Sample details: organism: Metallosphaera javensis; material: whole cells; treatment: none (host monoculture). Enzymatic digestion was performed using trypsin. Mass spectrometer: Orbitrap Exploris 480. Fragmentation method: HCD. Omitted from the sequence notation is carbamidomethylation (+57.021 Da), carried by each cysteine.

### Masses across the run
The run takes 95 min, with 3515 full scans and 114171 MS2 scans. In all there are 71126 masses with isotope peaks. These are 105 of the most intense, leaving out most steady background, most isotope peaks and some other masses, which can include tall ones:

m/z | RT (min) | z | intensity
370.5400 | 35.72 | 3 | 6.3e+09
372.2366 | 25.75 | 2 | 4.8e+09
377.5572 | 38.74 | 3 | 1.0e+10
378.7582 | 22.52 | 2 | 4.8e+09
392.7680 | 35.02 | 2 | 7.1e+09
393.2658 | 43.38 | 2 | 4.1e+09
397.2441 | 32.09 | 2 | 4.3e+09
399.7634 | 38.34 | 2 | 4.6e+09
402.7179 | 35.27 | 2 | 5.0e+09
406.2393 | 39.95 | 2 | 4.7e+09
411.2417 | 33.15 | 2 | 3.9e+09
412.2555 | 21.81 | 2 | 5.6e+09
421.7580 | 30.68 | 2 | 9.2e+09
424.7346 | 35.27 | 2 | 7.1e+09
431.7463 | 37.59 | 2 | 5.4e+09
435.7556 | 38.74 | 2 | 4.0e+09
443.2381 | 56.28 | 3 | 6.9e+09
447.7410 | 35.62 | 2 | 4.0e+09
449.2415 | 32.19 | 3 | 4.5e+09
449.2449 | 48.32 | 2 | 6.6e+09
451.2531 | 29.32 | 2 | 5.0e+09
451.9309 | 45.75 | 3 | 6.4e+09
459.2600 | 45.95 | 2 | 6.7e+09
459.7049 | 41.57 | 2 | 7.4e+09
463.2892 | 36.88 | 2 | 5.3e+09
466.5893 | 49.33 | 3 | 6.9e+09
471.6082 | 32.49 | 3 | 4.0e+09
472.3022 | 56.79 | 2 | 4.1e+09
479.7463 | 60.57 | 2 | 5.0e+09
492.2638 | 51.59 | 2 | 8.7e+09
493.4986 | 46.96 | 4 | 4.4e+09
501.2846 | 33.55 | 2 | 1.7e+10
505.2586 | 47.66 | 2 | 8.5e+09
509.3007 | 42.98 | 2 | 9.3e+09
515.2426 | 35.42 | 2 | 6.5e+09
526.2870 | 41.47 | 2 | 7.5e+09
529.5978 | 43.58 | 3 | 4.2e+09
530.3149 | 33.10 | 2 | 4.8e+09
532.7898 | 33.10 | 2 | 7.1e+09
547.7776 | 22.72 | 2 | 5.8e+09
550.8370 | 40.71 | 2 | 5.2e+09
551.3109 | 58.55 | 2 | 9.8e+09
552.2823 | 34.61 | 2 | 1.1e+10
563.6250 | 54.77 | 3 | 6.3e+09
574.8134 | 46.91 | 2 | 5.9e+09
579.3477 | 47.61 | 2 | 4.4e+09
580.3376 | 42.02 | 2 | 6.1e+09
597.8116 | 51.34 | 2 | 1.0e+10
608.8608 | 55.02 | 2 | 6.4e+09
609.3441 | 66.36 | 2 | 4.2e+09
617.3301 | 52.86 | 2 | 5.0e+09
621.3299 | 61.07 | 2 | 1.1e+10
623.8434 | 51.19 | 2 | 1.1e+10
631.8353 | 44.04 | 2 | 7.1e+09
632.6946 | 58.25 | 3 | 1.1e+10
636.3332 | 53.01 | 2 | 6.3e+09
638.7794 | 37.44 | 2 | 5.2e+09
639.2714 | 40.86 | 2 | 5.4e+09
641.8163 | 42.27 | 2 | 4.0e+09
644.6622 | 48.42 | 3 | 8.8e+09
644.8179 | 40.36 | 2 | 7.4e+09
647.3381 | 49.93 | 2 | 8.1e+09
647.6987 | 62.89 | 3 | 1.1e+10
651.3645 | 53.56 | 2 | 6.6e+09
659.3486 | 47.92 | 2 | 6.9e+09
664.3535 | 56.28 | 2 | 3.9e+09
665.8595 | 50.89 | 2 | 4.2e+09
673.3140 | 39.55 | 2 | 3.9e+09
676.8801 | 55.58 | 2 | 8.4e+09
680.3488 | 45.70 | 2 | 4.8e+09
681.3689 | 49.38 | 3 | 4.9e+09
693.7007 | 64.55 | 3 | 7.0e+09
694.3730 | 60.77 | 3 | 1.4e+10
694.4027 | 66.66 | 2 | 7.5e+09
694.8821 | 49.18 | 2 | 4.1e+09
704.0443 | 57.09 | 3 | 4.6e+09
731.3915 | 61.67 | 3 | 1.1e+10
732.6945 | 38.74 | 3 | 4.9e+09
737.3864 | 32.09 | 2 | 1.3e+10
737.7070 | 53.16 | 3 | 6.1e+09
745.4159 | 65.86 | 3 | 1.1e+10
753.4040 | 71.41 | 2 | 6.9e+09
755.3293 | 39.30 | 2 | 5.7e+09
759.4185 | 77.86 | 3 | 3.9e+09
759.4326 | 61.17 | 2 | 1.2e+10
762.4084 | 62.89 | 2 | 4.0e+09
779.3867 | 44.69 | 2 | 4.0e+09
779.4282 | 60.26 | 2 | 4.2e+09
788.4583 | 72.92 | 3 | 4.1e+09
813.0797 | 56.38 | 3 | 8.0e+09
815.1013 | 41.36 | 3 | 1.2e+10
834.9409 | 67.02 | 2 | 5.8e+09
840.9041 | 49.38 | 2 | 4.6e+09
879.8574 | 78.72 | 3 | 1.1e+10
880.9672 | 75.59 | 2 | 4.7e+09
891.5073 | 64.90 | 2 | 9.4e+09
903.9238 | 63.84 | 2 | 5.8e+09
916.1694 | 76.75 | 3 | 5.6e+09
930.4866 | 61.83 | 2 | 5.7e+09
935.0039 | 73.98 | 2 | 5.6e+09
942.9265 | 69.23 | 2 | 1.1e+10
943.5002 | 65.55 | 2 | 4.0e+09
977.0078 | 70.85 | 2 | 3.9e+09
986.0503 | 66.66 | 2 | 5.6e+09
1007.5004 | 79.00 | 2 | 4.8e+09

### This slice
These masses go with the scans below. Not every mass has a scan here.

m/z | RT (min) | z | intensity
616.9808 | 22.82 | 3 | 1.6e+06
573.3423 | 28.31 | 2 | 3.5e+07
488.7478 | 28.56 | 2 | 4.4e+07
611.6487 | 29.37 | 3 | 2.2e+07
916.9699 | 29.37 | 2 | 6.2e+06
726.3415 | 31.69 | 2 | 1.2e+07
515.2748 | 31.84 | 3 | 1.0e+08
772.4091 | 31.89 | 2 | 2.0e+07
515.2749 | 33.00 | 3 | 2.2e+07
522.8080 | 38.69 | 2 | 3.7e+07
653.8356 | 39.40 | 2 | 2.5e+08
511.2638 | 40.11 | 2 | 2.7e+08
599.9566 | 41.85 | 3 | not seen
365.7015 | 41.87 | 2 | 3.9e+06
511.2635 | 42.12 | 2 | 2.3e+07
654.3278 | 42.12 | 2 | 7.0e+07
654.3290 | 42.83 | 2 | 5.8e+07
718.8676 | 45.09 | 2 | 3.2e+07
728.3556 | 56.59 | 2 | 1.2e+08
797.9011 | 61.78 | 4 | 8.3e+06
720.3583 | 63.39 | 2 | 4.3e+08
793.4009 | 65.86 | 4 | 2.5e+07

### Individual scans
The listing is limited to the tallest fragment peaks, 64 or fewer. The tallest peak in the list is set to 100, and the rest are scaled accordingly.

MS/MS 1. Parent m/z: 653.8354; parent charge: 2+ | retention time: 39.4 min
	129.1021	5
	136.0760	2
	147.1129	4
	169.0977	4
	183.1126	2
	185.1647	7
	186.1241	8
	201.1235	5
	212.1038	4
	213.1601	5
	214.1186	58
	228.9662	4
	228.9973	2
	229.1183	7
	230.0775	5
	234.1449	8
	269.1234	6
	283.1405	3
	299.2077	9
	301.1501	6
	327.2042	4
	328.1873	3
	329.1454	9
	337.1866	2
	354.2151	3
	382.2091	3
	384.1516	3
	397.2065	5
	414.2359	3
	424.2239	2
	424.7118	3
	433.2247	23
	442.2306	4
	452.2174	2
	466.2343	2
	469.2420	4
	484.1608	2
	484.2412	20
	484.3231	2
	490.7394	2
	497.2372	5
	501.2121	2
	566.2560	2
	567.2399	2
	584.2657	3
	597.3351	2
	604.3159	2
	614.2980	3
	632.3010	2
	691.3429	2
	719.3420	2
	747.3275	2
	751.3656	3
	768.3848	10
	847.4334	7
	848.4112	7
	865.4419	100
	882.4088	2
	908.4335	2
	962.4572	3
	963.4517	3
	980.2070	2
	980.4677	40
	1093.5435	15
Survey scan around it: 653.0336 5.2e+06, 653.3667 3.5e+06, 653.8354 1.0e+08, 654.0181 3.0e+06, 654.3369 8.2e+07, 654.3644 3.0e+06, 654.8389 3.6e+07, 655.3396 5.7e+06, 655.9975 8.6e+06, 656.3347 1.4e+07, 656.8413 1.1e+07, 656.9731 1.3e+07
Peaks accounted for: y1-H2O = 129.1021, immonium Y = 136.0760, y1 = 147.1129, internal LS-H2O = 183.1126, internal VI-CO = 185.1647, a3 = 186.1241, internal LS = 201.1235, internal PN = 212.1038, internal VI = 213.1601, b3 = 214.1186, internal ID = 229.1183, y2 = 234.1449, internal PNG = 269.1234, a4 = 299.2077, b4 = 327.2042, internal VID = 328.1873, internal PNGL = 382.2091, internal DPNG = 384.1516, y3 = 397.2065, a5 = 414.2359, b5-H2O = 424.2239, y8-NH3 2+ = 424.7118, y8 2+ = 433.2247, b5 = 442.2306, y4-H2O = 466.2343, internal PNGLS = 469.2420, y4 = 484.2412, y9 2+ = 490.7394, internal PNGLSY = 632.3010, y7-NH3 = 751.3656, y7 = 768.3848, y8-H2O = 847.4334, y8-NH3 = 848.4112, y8 = 865.4419, y9-H2O = 962.4572, y9-NH3 = 963.4517, y9 = 980.4677, y10 = 1093.5435
Rank 1: GGVIDPNGLSYSK - 99%

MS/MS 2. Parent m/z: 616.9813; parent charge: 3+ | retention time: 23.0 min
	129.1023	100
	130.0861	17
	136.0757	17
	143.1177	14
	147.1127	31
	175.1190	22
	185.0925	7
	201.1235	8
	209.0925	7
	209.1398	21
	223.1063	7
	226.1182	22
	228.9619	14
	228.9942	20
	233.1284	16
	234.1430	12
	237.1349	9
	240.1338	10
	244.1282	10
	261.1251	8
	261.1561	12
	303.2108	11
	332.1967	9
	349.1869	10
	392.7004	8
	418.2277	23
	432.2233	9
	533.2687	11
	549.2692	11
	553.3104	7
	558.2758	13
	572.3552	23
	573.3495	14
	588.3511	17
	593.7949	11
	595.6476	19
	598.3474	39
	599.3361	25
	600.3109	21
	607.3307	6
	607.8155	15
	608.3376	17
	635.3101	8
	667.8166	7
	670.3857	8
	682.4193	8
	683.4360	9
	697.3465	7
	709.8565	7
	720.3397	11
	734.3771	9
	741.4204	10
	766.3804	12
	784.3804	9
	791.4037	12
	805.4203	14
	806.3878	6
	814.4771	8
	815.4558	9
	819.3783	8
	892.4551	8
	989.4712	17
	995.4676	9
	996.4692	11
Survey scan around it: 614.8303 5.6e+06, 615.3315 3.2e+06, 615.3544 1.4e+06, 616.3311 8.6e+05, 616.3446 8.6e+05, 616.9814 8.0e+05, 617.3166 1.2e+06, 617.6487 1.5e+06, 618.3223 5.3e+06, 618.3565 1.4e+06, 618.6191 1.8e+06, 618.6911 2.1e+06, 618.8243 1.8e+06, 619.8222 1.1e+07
Peaks accounted for: y1-H2O = 129.1023, y1-NH3 = 130.0861, immonium Y = 136.0757, y1 = 147.1127, y2-NH3 = 244.1282, y2 = 261.1561, y3 = 332.1967, b6 2+ = 349.1869, b7 2+ = 392.7004, b8-H2O 2+ = 432.2233, y10 2+ = 533.2687, b10-H2O 2+ = 549.2692, b10 2+ = 558.2758, b11 2+ = 593.7949, precursor-CH4SO 3+ = 595.6476, b5 = 600.3109, y7-CH4SO = 670.3857, y7 = 734.3771, y8-CH4SO = 741.4204, b7-H2O = 766.3804, b7 = 784.3804, y8 = 805.4203
Rank 1: ADREKPSPYAAM(+15.99)LAANK - 99%

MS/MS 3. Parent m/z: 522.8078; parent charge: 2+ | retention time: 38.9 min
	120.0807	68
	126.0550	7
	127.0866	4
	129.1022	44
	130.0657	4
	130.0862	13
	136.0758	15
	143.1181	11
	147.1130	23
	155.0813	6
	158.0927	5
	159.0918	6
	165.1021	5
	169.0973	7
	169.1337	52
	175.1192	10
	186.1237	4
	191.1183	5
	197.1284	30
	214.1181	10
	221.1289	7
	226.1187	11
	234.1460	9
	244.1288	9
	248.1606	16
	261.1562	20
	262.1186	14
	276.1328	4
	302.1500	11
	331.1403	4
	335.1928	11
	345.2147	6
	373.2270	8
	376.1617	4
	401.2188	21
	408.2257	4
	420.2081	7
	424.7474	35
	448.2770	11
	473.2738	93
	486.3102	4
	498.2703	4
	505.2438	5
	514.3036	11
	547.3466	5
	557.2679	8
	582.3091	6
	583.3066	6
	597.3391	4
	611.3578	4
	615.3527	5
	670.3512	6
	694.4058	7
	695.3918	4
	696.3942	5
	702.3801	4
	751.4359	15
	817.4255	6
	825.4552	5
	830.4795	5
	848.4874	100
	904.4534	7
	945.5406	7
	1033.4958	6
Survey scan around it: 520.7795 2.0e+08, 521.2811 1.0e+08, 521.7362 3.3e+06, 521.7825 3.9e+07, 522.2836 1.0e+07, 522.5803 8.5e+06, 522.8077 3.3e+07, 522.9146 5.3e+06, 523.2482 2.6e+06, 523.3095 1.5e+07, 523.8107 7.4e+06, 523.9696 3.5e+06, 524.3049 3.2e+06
Peaks accounted for: immonium F = 120.0807, internal PG-CO = 127.0866, y1-H2O = 129.1022, y1-NH3 = 130.0862, y1 = 147.1130, internal PG = 155.0813, a2 = 169.1337, b2 = 197.1284, y2 = 234.1460, internal PGF = 302.1500, y3 = 335.1928, internal PGFV = 401.2188, y8 2+ = 424.7474, y4 = 448.2770, y9 2+ = 473.2738, b5 = 498.2703, internal PGFVI = 514.3036, y5 = 547.3466, b6 = 597.3391, internal PPGFVI = 611.3578, internal PGFVIT = 615.3527, y7 = 751.4359, y8-H2O = 830.4795, y8 = 848.4874, y9 = 945.5406
Rank 1: VPPGFVITSK - 99%

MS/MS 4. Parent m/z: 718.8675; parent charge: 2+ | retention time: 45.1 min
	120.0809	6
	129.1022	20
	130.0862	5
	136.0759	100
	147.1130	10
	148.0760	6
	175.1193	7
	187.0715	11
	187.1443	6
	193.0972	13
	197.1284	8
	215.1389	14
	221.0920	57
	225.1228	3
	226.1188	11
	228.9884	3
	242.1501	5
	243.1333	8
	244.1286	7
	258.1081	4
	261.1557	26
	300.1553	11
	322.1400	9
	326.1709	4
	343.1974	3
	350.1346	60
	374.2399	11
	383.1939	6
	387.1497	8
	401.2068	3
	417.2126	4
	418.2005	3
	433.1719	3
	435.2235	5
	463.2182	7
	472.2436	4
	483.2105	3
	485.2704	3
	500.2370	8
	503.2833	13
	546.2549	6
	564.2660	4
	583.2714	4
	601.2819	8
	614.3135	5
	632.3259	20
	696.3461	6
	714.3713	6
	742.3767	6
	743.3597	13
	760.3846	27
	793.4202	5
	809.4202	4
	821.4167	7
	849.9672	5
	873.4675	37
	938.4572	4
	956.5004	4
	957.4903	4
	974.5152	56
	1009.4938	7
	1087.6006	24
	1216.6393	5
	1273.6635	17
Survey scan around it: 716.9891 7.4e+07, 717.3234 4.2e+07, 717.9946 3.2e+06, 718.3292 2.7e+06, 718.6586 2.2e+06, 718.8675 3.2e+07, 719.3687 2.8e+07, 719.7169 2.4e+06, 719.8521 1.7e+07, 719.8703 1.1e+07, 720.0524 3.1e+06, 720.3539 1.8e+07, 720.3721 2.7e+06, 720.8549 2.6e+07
Peaks accounted for: -
Rank 1: no peptide assigned

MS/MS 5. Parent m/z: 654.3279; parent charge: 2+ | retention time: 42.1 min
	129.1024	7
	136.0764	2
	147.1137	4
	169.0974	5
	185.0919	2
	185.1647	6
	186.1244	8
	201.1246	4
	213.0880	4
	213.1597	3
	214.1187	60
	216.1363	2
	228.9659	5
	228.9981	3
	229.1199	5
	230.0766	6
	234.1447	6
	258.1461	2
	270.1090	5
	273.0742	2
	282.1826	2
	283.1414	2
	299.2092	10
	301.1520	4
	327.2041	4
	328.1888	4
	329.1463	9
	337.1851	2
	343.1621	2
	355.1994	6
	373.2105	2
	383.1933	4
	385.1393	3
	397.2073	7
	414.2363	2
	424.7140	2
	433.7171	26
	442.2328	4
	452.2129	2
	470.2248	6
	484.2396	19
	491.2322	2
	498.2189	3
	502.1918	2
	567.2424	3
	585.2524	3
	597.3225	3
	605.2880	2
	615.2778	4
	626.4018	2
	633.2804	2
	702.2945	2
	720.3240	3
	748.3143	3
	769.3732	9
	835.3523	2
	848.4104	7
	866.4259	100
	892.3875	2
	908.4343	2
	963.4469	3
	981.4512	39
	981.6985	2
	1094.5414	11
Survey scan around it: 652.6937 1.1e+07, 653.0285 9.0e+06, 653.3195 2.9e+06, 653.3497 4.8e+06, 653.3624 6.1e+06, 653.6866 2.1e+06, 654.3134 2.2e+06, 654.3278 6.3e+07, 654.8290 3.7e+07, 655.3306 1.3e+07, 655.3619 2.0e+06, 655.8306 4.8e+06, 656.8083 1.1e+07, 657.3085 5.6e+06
Relative to scan 1, the neutral mass is about 0.98 Da heavier. The peaks in common include scan 1's b3, b4, b5, y1, y2, y3 and y4. Shifted by that mass, divided by the ion's charge: scan 1's y7 to 769.3732, y8 to 866.4259, y8 2+ to 433.7171, y9 to 981.4512, y9 2+ to 491.2322.
Peaks accounted for: y1-H2O = 129.1024, immonium Y = 136.0764, y1 = 147.1137, internal DP-CO = 185.0919, internal VI-CO = 185.1647, a3 = 186.1244, internal LS = 201.1246, internal DP = 213.0880, internal VI = 213.1597, b3 = 214.1187, y2-H2O = 216.1363, internal ID = 229.1199, y2 = 234.1447, internal GLS = 258.1461, internal PN(+0.98)G = 270.1090, a4 = 299.2092, b4 = 327.2041, internal VID = 328.1888, internal PN(+0.98)GL = 383.1933, y3 = 397.2073, a5 = 414.2363, y8-H2O 2+ = 424.7140, y8 2+ = 433.7171, b5 = 442.2328, internal PN(+0.98)GLS = 470.2248, y4 = 484.2396, y9 2+ = 491.2322, y5 = 597.3225, y7 = 769.3732, y8-H2O = 848.4104, y8 = 866.4259, y9-H2O = 963.4469, y9 = 981.4512, y10 = 1094.5414
Rank 1: GGVIDPN(+0.98)GLSYSK - 95%

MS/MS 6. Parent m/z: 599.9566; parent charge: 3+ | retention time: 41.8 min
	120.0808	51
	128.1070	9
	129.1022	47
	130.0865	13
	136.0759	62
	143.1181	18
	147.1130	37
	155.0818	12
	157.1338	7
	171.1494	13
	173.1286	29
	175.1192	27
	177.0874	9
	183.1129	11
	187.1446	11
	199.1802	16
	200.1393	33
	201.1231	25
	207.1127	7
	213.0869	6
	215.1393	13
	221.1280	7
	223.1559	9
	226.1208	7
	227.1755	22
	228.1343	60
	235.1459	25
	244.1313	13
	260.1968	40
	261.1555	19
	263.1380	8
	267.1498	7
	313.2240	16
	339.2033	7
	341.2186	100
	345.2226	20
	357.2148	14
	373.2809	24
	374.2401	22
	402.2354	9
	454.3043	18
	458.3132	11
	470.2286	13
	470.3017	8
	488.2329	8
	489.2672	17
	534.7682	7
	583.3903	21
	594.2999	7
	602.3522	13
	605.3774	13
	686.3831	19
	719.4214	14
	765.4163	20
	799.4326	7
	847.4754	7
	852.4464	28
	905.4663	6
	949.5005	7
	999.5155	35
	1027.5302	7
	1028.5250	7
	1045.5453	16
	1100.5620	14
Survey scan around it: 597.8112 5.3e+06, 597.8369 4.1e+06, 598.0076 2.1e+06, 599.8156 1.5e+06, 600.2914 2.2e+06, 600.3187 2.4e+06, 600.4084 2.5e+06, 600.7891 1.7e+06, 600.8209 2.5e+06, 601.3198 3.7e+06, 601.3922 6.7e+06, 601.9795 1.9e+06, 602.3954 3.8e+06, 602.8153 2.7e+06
Peaks accounted for: immonium F = 120.0808, y1-H2O = 129.1022, y1-NH3 = 130.0865, immonium Y = 136.0759, y1 = 147.1130, y4 2+ = 223.1559, a2 = 235.1459, b2 = 263.1380
Rank 1: VYACSTTM(+15.99)EFFGLKK - 60%

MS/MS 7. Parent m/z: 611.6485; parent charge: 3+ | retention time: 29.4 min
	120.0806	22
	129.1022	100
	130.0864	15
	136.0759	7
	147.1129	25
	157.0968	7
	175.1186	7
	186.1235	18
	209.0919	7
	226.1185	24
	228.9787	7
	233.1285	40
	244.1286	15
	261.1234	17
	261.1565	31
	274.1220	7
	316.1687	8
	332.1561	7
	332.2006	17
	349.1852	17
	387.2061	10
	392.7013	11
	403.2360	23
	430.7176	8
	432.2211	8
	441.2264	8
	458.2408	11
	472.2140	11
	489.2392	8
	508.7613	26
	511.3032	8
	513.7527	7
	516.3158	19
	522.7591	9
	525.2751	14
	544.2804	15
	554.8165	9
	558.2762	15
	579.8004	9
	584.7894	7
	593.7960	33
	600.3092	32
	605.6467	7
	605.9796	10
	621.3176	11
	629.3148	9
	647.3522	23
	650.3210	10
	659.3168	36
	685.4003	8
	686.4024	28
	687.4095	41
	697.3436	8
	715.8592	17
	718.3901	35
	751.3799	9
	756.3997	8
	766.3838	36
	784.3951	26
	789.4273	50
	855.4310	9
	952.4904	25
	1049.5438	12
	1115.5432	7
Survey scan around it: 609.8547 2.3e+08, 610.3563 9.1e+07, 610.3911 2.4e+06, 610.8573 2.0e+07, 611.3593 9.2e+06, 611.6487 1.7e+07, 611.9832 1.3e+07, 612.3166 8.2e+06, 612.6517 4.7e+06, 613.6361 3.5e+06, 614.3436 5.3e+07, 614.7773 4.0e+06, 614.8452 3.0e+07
Against scan 2, this peptide measures about 16.00 Da lighter. Shared peaks include scan 2's b5, b6 2+, b7, b7 2+, b10 2+, b11 2+, y1 and y2. Moved by the same mass, divided by the ion's charge: scan 2's y7 to 718.3901, y8 to 789.4273, y10 2+ to 525.2751.
Peaks accounted for: y1-H2O = 129.1022, y1-NH3 = 130.0864, immonium Y = 136.0759, y1 = 147.1129, internal PY-CO = 233.1285, y2-NH3 = 244.1286, internal PY = 261.1234, y2 = 261.1565, internal AAM = 274.1220, internal AML = 316.1687, b6 2+ = 349.1852, internal AAML = 387.2061, b7 2+ = 392.7013, b8-H2O 2+ = 432.2211, b8 2+ = 441.2264, b4 = 472.2140, b9-H2O 2+ = 513.7527, y5 = 516.3158, b9 2+ = 522.7591, y10 2+ = 525.2751, b10 2+ = 558.2762, b11-H2O 2+ = 584.7894, b11 2+ = 593.7960, b5 = 600.3092, precursor-H2O 3+ = 605.6467, precursor-NH3 3+ = 605.9796, y6 = 647.3522, b12 2+ = 659.3168, b13 2+ = 715.8592, y7 = 718.3901, b14 2+ = 751.3799, a7 = 756.3997, b7-H2O = 766.3838, b7 = 784.3951, y8 = 789.4273, y9 = 952.4904, y10 = 1049.5438, b10 = 1115.5432
Rank 1: ADREKPSPYAAMLAANK - 99%

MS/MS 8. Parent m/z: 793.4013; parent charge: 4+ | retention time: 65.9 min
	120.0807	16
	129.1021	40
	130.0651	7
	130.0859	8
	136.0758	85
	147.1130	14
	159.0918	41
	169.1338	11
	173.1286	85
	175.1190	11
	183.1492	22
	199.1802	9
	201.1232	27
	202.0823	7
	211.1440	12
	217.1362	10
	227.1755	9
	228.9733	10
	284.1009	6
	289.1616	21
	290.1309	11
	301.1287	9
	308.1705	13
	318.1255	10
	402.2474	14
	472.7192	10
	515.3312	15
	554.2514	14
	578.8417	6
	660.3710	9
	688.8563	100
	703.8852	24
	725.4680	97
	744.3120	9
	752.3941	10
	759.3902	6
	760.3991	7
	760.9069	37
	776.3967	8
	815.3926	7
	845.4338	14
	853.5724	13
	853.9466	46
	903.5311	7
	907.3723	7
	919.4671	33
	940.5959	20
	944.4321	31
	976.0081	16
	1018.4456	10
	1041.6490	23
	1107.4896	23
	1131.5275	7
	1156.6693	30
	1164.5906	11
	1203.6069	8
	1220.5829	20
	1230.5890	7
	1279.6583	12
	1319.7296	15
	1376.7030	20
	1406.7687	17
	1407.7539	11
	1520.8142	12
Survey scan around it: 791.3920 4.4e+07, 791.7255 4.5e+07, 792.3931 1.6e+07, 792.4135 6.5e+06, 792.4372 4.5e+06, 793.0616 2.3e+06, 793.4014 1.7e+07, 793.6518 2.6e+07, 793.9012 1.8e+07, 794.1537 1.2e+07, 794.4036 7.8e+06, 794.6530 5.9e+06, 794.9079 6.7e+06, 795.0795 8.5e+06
Peaks accounted for: immonium Y = 136.0758, immonium W = 159.0918, a2 = 173.1286, y1 = 175.1190, internal PI-CO = 183.1492, internal LL-CO = 199.1802, b2 = 201.1232, internal NS = 202.0823, internal PI = 211.1440, internal LL = 227.1755, y3 = 289.1616, internal MW-CO = 290.1309, internal WN = 301.1287, internal MW = 318.1255, y4 = 402.2474, b8 2+ = 472.7192, y5 = 515.3312, b9 2+ = 554.2514, y11 2+ = 578.8417, y12 2+ = 660.3710, y13 2+ = 703.8852, y7 = 725.4680, y14-NH3 2+ = 752.3941, y14 2+ = 760.9069, b7 = 815.3926, y15-NH3 2+ = 845.4338, y15 2+ = 853.9466, y16 2+ = 919.4671, y9 = 940.5959, b8 = 944.4321, y17 2+ = 976.0081, y10 = 1041.6490, b9 = 1107.4896, y11 = 1156.6693, b10 = 1220.5829, y12 = 1319.7296, y13 = 1406.7687, y14 = 1520.8142
Rank 1: SIEDKNQEYLLMWNSYDTSKPILLGGR - 99%

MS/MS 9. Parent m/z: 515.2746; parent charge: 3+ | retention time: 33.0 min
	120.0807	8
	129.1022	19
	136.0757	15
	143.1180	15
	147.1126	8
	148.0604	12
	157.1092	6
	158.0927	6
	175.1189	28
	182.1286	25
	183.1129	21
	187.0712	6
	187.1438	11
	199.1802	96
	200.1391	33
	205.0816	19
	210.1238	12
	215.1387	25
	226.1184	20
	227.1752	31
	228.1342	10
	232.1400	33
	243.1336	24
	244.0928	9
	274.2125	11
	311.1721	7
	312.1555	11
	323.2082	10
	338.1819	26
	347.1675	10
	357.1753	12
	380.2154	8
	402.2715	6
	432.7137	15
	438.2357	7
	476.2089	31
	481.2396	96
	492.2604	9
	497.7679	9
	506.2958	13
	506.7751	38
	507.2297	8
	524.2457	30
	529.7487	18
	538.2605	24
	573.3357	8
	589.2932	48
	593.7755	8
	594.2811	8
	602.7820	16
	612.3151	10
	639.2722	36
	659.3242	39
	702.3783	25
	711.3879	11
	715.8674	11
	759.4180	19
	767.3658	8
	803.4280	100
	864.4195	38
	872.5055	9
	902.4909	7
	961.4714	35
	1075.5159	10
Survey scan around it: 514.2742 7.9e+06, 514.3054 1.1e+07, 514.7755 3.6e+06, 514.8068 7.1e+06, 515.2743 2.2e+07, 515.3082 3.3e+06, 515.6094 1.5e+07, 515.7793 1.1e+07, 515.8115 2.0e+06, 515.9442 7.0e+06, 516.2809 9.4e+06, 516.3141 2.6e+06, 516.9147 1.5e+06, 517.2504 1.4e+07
Peaks accounted for: immonium Y = 136.0757, y1-H2O = 157.1092, y1-NH3 = 158.0927, y1 = 175.1189, internal GE = 187.0712, a2 = 199.1802, internal IE-CO = 215.1387, b2 = 227.1752, internal IE = 243.1336, internal EN = 244.0928, internal PPK = 323.2082, y2 = 338.1819, internal IEN = 357.1753, y7 2+ = 432.7137, internal PPKD = 438.2357, y8 2+ = 481.2396, y4 = 524.2457, y9-NH3 2+ = 529.7487, y9 2+ = 538.2605, y10-H2O 2+ = 593.7755, y10-H2O 2+ M+1 = 594.2811, y10 2+ = 602.7820, y5 = 639.2722, y11 2+ = 659.3242, y12 2+ = 715.8674, y6 = 767.3658, y7 = 864.4195, y8 = 961.4714, y9 = 1075.5159
Rank 1: LLIENPPKDGEYR - 99%
Probable second peptide in the scan: QVTLLEDGR (2+, m/z 515.78): b2 = 228.1342, y2 = 232.1400, y3 = 347.1675, y4 = 476.2089, y5 = 589.2932, y6 = 702.3783, y7 = 803.4280, y8 = 902.4909

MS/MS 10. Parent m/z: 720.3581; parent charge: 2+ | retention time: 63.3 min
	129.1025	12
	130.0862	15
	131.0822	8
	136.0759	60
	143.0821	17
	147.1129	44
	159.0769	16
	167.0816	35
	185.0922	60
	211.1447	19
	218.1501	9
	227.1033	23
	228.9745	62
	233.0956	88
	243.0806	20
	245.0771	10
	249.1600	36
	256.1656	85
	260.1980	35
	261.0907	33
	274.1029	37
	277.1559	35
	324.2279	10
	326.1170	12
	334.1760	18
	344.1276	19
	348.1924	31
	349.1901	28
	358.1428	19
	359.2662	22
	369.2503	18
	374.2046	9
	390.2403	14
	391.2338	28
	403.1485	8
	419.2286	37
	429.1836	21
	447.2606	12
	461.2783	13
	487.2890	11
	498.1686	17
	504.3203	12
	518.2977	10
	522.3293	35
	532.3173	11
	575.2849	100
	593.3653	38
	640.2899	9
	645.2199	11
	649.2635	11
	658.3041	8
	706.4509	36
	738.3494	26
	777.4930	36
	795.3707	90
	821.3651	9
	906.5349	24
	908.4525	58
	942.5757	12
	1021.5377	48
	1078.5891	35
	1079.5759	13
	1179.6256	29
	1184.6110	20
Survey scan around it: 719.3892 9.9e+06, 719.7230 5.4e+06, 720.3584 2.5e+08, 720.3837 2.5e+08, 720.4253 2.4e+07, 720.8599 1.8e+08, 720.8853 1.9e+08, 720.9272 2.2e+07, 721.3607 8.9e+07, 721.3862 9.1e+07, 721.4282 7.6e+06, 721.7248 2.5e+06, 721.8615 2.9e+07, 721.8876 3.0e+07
Peaks accounted for: y1-H2O = 129.1025, y1-NH3 = 130.0862, immonium Y = 136.0759, y1 = 147.1129, a2 = 233.0956, b2-H2O = 243.0806, y2 = 260.1980, b2 = 261.0907, internal TGD = 274.1029, internal AYV = 334.1760, b3-H2O = 344.1276, internal LAY = 348.1924, y3 = 359.2662, internal TGDE = 403.1485, internal LAYV = 447.2606, y4-H2O = 504.3203, y4 = 522.3293, y5 = 593.3653, b6-H2O = 645.2199, y6 = 706.4509, y7 = 777.4930, y8 = 906.5349, y10 = 1078.5891, y11 = 1179.6256
Rank 1: EMTGDEALAYVLK - 99%
Probable second peptide in the scan: AALYLLGYPEMAK (2+, m/z 720.38): b2 = 143.0821, y2 = 218.1501, b3 = 256.1656, y3 = 349.1901, b4 = 419.2286, b5 = 532.3173, y5 = 575.2849, y6 = 738.3494, y7 = 795.3707, y8 = 908.4525, y9 = 1021.5377, y10 = 1184.6110

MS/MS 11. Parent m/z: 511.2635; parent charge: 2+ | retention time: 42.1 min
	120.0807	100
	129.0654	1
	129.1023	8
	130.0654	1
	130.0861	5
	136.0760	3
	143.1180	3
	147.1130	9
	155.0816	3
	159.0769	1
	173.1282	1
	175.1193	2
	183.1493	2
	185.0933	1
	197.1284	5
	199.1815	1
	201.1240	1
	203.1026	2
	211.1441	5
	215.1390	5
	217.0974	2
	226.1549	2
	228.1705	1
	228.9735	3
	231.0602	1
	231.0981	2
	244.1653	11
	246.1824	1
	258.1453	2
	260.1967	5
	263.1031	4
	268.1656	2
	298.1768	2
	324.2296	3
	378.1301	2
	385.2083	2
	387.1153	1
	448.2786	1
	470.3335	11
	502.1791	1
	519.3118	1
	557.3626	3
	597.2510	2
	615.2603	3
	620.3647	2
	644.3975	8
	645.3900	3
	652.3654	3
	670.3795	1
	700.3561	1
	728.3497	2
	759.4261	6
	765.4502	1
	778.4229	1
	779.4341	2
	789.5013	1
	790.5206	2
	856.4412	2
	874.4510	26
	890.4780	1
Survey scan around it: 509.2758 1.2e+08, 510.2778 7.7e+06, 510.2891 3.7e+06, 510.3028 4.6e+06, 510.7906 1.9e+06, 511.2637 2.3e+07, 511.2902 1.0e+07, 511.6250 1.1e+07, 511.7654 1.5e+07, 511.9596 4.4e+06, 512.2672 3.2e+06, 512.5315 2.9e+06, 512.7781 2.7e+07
Peaks accounted for: immonium F = 120.0807, y1-H2O = 129.1023, y1-NH3 = 130.0861, y1 = 147.1130, internal PL-CO = 183.1493, internal SP = 185.0933, internal PL = 211.1441, internal DD = 231.0602, y2 = 260.1967, b2 = 263.1031, internal SPL = 298.1768, internal PLL = 324.2296, b3 = 378.1301, internal SSPL = 385.2083, y4 = 470.3335, y5 = 557.3626, y6 = 644.3975, y7 = 759.4261, y8-H2O = 856.4412, y8 = 874.4510
Rank 1: FDDSSPLLK - 99%

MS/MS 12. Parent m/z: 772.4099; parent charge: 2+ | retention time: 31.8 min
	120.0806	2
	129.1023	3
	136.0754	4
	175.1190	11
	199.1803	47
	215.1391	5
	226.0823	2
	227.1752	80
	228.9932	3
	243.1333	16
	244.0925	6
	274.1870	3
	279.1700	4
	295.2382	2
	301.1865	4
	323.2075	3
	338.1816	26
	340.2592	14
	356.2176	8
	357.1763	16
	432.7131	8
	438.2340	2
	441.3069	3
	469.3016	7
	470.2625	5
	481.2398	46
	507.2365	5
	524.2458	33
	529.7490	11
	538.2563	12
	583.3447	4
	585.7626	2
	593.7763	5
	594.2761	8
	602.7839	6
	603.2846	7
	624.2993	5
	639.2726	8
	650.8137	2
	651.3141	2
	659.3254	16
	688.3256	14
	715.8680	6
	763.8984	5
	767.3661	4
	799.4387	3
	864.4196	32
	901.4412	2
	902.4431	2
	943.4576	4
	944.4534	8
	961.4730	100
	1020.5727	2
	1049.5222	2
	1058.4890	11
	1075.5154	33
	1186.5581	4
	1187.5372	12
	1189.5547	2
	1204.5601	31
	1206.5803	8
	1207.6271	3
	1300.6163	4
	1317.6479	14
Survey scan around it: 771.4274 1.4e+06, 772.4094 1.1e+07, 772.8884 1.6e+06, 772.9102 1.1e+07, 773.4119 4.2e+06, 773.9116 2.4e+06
Same neutral mass as scan 9, in a different charge state. Recurring here: that scan's y7 2+, y8, y8 2+, y9, y9 2+, y10 2+, y11 2+ and y12 2+.
Peaks accounted for: immonium Y = 136.0754, y1 = 175.1190, a2 = 199.1803, internal IE-CO = 215.1391, internal EN-H2O = 226.0823, b2 = 227.1752, internal IE = 243.1333, internal EN = 244.0925, internal PPK = 323.2075, y2 = 338.1816, b3 = 340.2592, internal LIE = 356.2176, internal IEN = 357.1763, y7 2+ = 432.7131, internal PPKD = 438.2340, a4 = 441.3069, b4 = 469.3016, internal LIEN = 470.2625, y8 2+ = 481.2398, y4 = 524.2458, y9-NH3 2+ = 529.7490, y9 2+ = 538.2563, b5 = 583.3447, y10-H2O 2+ = 593.7763, y10 2+ = 602.7839, y10 2+ M+1 = 603.2846, internal PPKDGE = 624.2993, y5 = 639.2726, y11-NH3 2+ = 650.8137, y11-NH3 2+ M+1 = 651.3141, y11 2+ = 659.3254, y12 2+ = 715.8680, precursor-NH3 2+ = 763.8984, y6 = 767.3661, y7 = 864.4196, y8-H2O = 943.4576, y8-NH3 = 944.4534, y8 = 961.4730, b9 = 1020.5727, y9-NH3 = 1058.4890, y9 = 1075.5154, y10-H2O = 1186.5581, y10-NH3 = 1187.5372, y10 = 1204.5601, y11-NH3 = 1300.6163, y11 = 1317.6479
Rank 1: LLIENPPKDGEYR - 99%

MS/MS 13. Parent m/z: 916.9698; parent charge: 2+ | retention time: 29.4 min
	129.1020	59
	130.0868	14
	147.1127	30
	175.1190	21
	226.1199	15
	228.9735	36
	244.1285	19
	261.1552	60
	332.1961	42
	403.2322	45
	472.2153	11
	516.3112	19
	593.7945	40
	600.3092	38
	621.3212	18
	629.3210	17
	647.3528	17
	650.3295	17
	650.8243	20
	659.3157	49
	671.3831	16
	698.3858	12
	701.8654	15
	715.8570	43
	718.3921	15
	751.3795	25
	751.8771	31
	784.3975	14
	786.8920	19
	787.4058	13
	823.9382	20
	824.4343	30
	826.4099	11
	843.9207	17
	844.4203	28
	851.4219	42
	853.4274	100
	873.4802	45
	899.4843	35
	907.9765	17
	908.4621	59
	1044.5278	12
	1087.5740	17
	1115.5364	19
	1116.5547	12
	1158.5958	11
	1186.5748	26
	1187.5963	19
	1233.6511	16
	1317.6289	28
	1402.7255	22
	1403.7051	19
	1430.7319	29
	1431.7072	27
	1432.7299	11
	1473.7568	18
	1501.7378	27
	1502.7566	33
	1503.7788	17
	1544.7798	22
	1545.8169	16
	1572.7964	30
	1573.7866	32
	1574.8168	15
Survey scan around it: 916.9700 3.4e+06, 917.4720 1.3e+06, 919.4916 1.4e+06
Same neutral mass as scan 7, in a different charge state and at about the same time. Shared peaks include that scan's b12 2+, b13 2+, b14 2+, y1, y2, y5, y6 and y7.
Peaks accounted for: y1-H2O = 129.1020, y1-NH3 = 130.0868, y1 = 147.1127, y2-NH3 = 244.1285, y2 = 261.1552, y3 = 332.1961, y4 = 403.2322, b4 = 472.2153, y5 = 516.3112, b11 2+ = 593.7945, b5 = 600.3092, y6 = 647.3528, b12 2+ = 659.3157, b13 2+ = 715.8570, y7 = 718.3921, b14 2+ = 751.3795, b14 2+ M+1 = 751.8771, b7 = 784.3975, b15 2+ = 786.8920, y15 2+ = 823.9382, y15 2+ M+1 = 824.4343, b16 2+ = 843.9207, b16 2+ M+1 = 844.4203, precursor-H2O 2+ = 907.9765, precursor-NH3 2+ = 908.4621, b9 = 1044.5278, b10 = 1115.5364, a11 = 1158.5958, b11 = 1186.5748, y12 = 1233.6511, b12 = 1317.6289, b13 = 1430.7319, y14-NH3 = 1473.7568, b14 = 1501.7378, a15 = 1544.7798, b15 = 1572.7964, b15 M+1 = 1573.7866
Rank 1: ADREKPSPYAAMLAANK - 99%

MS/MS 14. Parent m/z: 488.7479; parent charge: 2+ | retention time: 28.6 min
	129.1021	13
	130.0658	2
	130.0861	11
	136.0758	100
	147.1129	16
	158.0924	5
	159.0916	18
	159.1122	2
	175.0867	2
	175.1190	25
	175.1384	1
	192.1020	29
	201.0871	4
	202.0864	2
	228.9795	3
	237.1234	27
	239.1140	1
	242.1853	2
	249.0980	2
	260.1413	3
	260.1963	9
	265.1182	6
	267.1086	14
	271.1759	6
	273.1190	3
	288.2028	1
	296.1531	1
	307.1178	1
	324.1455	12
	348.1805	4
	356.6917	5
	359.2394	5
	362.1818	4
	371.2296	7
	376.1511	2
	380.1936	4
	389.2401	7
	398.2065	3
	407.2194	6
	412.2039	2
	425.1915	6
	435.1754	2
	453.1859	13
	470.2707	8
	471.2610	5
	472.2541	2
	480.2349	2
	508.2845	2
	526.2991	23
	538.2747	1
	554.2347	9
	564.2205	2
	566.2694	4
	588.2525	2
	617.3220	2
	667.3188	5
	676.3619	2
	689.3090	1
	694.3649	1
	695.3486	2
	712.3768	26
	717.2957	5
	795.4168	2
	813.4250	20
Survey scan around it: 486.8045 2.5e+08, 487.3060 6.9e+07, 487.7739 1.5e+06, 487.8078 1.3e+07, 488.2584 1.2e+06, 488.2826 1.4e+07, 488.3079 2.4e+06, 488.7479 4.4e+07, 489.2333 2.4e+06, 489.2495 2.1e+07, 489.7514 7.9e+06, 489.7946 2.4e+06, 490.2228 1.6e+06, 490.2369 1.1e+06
Peaks accounted for: y1-H2O = 129.1021, y1-NH3 = 130.0861, immonium Y = 136.0758, y1 = 147.1129, immonium W = 159.0916, a2 = 237.1234, internal HE-CO = 239.1140, y2-H2O = 242.1853, internal HE-H2O = 249.0980, y2 = 260.1963, b2 = 265.1182, internal HE = 267.1086, internal WH-CO = 296.1531, internal WH = 324.1455, y5-NH3 2+ = 348.1805, y5 2+ = 356.6917, internal HEL-H2O = 362.1818, y3-H2O = 371.2296, internal HEL = 380.1936, y3 = 389.2401, y6-H2O 2+ = 398.2065, y6 2+ = 407.2194, internal TWH = 425.1915, internal WHE-H2O = 435.1754, internal WHE = 453.1859, precursor-NH3 2+ = 480.2349, y4-H2O = 508.2845, y4 = 526.2991, internal TWHE = 554.2347, internal WHEL = 566.2694, b4 = 588.2525, a5 = 689.3090, y5-H2O = 694.3649, y5-NH3 = 695.3486, y5 = 712.3768, b5 = 717.2957, y6-H2O = 795.4168, y6 = 813.4250
Rank 1: YTWHELK - 99%

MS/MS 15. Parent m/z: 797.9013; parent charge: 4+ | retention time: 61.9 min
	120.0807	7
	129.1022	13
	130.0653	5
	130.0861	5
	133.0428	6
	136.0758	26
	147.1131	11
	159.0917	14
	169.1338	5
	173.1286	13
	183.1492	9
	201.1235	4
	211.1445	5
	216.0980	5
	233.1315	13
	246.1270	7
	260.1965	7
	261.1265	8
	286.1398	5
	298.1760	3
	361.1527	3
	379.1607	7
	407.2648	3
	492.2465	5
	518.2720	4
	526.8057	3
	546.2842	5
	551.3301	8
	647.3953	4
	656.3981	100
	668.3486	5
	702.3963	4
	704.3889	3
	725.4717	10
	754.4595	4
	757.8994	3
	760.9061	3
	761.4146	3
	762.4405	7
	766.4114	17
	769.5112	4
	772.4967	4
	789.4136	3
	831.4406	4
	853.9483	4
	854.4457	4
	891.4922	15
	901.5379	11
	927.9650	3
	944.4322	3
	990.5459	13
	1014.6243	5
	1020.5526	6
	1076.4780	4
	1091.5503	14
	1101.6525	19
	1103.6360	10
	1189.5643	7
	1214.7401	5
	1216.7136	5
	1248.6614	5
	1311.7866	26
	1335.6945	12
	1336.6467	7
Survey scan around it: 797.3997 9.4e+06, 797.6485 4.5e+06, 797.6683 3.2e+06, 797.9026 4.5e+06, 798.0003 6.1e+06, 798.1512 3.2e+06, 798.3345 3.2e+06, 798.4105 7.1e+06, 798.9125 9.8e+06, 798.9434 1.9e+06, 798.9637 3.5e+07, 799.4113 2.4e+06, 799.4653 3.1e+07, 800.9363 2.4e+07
Peaks accounted for: immonium Y = 136.0758, immonium W = 159.0917, a2 = 173.1286, b2 = 201.1235, y7 = 725.4717, y14 2+ = 760.9061, y14 2+ M+1 = 761.4146, y15 2+ = 853.9483, y15 2+ M+1 = 854.4457, b8 = 944.4322, b22 2+ = 1336.6467
Rank 1: SIEDKNQEYLLM(+15.99)WNSYDTSKPILLGGR selected as M+2 - 60%

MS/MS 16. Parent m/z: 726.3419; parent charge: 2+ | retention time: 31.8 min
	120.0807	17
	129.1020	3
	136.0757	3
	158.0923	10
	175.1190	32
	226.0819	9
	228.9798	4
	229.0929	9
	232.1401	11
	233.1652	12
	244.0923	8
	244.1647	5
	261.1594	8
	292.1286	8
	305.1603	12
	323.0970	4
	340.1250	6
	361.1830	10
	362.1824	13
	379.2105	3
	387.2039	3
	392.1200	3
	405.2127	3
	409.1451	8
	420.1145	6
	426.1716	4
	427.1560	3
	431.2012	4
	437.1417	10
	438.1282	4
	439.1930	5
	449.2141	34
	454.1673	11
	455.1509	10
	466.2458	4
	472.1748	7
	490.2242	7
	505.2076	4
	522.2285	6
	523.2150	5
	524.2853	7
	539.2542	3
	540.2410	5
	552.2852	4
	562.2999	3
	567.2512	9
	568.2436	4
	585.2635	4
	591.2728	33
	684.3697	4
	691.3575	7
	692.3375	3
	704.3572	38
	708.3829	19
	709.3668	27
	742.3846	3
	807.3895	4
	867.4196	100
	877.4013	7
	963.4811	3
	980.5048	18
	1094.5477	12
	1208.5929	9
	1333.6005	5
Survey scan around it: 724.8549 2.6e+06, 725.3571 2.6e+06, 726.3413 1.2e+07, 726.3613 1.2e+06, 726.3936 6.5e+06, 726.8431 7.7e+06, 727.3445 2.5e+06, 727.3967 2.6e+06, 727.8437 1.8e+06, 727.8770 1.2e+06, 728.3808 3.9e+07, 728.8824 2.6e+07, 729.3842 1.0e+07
Peaks accounted for: immonium Y = 136.0757, y1-NH3 = 158.0923, y1 = 175.1190, b2-H2O = 226.0819, internal NN = 229.0929, y2 = 232.1401, b2 = 244.0923, b3-H2O = 340.1250, y3 = 361.1830, b4-H2O = 454.1673, b4-NH3 = 455.1509, b4 = 472.1748, y4 = 490.2242, b5-H2O = 567.2512, b5 = 585.2635, y5 = 591.2728, y6 = 704.3572, y7 = 867.4196, y8-NH3 = 963.4811, y8 = 980.5048, y9 = 1094.5477, y10 = 1208.5929
Rank 1: ENNNIYITEEGR - 99%

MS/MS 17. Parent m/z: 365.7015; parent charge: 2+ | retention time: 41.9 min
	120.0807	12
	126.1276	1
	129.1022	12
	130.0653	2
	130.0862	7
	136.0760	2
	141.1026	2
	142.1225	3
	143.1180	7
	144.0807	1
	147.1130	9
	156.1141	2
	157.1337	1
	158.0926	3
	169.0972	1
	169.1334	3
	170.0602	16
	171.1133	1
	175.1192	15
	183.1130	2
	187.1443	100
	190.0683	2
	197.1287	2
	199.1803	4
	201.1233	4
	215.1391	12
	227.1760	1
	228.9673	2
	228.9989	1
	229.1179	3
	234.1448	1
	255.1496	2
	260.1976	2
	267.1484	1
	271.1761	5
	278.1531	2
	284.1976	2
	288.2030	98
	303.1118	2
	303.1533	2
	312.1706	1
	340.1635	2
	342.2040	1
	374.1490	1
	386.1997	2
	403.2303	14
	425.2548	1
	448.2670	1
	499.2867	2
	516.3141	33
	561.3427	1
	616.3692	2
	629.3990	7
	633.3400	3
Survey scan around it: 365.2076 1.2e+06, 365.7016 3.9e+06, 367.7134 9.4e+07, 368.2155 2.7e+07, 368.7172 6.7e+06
Peaks accounted for: y1-H2O = 129.1022, y1-NH3 = 130.0862, a2 = 141.1026, y1 = 147.1130, b2 = 169.0972, y2 = 260.1976, y6 = 633.3400
Rank 1: PACAALK - 55%

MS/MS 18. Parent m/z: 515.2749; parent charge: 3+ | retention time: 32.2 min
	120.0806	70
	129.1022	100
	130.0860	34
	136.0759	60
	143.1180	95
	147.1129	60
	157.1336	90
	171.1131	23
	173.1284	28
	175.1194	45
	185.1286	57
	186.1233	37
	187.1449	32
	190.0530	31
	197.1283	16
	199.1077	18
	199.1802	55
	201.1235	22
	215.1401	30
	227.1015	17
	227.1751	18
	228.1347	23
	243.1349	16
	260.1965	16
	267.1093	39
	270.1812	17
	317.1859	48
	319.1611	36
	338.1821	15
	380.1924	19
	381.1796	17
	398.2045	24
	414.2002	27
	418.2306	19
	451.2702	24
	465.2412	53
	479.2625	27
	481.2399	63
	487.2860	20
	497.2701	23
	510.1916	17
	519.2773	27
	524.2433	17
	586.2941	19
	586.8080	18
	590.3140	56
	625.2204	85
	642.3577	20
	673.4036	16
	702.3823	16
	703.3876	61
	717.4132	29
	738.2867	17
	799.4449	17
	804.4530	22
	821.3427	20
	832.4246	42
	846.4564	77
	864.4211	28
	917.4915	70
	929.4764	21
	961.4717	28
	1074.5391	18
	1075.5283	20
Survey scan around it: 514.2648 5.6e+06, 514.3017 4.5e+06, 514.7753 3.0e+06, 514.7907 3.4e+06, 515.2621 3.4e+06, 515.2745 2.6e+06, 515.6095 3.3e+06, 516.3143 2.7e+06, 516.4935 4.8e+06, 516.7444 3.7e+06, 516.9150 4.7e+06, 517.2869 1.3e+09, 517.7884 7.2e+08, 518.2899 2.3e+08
The same precursor as scan 9. The peaks in common include that scan's b2, y1, y2, y4, y7, y8 and y8 2+.
Peaks accounted for: immonium Y = 136.0759, y1 = 175.1194, a2 = 199.1802, b2 = 227.1751, y2 = 338.1821, y8 2+ = 481.2399, y4 = 524.2433, y7 = 864.4211, y8 = 961.4717
Rank 1: LLIENPPKDGEYR - 99%

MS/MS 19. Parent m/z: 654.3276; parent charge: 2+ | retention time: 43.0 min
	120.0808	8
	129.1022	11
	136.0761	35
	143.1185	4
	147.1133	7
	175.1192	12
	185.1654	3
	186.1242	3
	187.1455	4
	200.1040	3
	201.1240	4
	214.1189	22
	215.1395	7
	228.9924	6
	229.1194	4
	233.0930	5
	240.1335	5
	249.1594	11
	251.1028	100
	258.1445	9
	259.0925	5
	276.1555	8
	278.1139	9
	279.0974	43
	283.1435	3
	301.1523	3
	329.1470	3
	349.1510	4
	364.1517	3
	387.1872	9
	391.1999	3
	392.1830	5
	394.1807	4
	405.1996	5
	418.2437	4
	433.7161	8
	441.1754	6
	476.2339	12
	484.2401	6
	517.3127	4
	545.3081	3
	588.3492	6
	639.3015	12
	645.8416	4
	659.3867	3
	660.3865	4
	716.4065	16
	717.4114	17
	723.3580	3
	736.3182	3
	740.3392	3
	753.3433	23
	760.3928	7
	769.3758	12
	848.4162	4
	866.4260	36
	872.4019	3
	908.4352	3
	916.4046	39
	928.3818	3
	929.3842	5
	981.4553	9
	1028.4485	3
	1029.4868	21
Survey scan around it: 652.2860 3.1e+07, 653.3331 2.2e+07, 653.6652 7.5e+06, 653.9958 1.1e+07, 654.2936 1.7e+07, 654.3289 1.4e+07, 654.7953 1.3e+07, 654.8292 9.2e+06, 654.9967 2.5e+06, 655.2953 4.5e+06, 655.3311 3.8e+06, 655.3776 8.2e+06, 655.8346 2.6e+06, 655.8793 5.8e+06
Same precursor as scan 5. The peaks in common include that scan's b3, y1, y4, y7, y8, y8 2+ and y9.
Peaks accounted for: y1-H2O = 129.1022, immonium Y = 136.0761, y1 = 147.1133, a3 = 186.1242, b3 = 214.1189, internal GLS-H2O = 240.1335, internal GLS = 258.1445, y8 2+ = 433.7161, y4 = 484.2401, y7 = 769.3758, y8-H2O = 848.4162, y8 = 866.4260, y9 = 981.4553
Rank 1: GGVIDPN(+0.98)GLSYSK - 95%

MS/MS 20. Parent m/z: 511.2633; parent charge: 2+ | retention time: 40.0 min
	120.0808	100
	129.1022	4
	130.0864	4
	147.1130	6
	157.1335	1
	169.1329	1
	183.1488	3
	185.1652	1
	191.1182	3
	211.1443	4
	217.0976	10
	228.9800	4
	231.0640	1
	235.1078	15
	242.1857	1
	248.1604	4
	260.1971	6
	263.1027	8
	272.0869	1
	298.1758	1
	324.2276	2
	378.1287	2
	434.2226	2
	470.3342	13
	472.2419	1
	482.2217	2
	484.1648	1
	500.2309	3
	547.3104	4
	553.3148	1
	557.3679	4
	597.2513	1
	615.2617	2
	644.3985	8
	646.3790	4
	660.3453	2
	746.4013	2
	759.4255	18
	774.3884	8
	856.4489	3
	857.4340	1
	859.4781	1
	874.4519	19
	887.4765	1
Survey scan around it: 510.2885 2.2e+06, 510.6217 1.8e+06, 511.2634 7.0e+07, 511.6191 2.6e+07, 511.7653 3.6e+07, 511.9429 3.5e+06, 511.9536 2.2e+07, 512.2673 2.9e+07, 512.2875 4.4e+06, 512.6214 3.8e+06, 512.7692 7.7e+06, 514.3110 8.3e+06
Same precursor as scan 11, but 2 min earlier. The peaks in common include that scan's b3, y1, y2, y4, y5, y6, y7 and y8.
Peaks accounted for: immonium F = 120.0808, y1-H2O = 129.1022, y1-NH3 = 130.0864, y1 = 147.1130, internal PL-CO = 183.1488, internal PL = 211.1443, a2 = 235.1078, y2-H2O = 242.1857, y2 = 260.1971, b2 = 263.1027, internal SPL = 298.1758, internal PLL = 324.2276, b3 = 378.1287, y4 = 470.3342, y5 = 557.3679, y6 = 644.3985, y7 = 759.4255, y8-H2O = 856.4489, y8-NH3 = 857.4340, y8 = 874.4519
Rank 1: FDDSSPLLK - 99%
Probable second peptide in the scan: LREFNNIVLADTK (3+, m/z 511.62): y2 = 248.1604, y4 = 434.2226, y5 = 547.3104, y6 = 646.3790, b5 = 660.3453, b6 = 774.3884, b7 = 887.4765

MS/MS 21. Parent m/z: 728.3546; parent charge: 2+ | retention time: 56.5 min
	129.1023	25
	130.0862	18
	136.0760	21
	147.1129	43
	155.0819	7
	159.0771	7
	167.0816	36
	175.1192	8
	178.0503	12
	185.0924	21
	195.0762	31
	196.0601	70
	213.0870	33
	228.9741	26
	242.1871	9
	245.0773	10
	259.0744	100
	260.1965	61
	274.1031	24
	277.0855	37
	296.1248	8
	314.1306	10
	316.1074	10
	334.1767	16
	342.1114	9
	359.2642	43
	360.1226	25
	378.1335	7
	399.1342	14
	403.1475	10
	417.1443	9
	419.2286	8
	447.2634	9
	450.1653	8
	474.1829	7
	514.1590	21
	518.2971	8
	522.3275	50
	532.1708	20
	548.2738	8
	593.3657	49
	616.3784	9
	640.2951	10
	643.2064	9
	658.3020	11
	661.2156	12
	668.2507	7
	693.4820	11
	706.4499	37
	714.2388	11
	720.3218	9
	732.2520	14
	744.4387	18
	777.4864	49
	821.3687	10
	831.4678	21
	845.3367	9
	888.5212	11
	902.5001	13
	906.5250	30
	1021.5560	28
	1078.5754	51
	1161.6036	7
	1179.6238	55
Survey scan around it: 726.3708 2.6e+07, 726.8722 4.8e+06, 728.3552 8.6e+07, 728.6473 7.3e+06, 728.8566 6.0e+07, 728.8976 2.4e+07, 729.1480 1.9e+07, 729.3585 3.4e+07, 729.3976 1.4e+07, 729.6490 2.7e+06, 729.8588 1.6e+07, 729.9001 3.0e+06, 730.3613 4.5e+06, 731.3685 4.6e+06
Compared with scan 10, the neutral mass is about 15.99 Da heavier. Recurring here: scan 10's y3, y4, y5, y6, y7, y8, y10 and y11. Shifted by that mass: that scan's b2 to 277.0855.
Peaks accounted for: y1-H2O = 129.1023, y1-NH3 = 130.0862, immonium Y = 136.0760, y1 = 147.1129, internal TG = 159.0771, b2-CH4SO = 213.0870, y2-H2O = 242.1871, internal DE = 245.0773, b2-H2O = 259.0744, y2 = 260.1965, internal TGD = 274.1031, b2 = 277.0855, internal AYV = 334.1767, y3 = 359.2642, b3-H2O = 360.1226, b3 = 378.1335, internal TGDE = 403.1475, b4-H2O = 417.1443, internal ALAY = 419.2286, internal LAYV = 447.2634, y4 = 522.3275, b5-H2O = 532.1708, y5 = 593.3657, b6-H2O = 661.2156, y6 = 706.4499, b7-H2O = 732.2520, y7 = 777.4864, b8-H2O = 845.3367, y8-H2O = 888.5212, y8 = 906.5250, y9 = 1021.5560, y10 = 1078.5754, y11-H2O = 1161.6036, y11 = 1179.6238
Rank 1: EM(+15.99)TGDEALAYVLK - 99%
Probable second peptide in the scan: KRPIVVVQSEDELAAINM(+15.99)ASGAALTGVR (4+, m/z 728.65): y1 = 175.1192, y6 = 616.3784, y8 = 744.4387, y9 = 831.4678, y10 = 902.5001

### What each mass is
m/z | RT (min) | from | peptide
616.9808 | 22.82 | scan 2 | ADREKPSPYAAM(+15.99)LAANK
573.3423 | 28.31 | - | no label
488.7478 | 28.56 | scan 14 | YTWHELK
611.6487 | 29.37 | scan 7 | ADREKPSPYAAMLAANK
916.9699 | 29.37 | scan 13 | ADREKPSPYAAMLAANK
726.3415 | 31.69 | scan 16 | ENNNIYITEEGR
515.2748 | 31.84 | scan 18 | LLIENPPKDGEYR
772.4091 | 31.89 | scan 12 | LLIENPPKDGEYR
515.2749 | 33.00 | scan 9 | LLIENPPKDGEYR
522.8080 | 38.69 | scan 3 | VPPGFVITSK
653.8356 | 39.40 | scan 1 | GGVIDPNGLSYSK
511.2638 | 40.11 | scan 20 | FDDSSPLLK
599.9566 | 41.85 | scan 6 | VYACSTTM(+15.99)EFFGLKK (uncertain)
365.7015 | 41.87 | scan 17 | PACAALK (uncertain)
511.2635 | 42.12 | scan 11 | FDDSSPLLK
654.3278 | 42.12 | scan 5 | GGVIDPN(+0.98)GLSYSK
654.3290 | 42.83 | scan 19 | GGVIDPN(+0.98)GLSYSK
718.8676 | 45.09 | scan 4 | no label
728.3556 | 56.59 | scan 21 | EM(+15.99)TGDEALAYVLK
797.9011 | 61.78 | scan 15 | SIEDKNQEYLLM(+15.99)WNSYDTSKPILLGGR selected as M+2 (uncertain)
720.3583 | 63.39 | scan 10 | EMTGDEALAYVLK
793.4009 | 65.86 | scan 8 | SIEDKNQEYLLMWNSYDTSKPILLGGR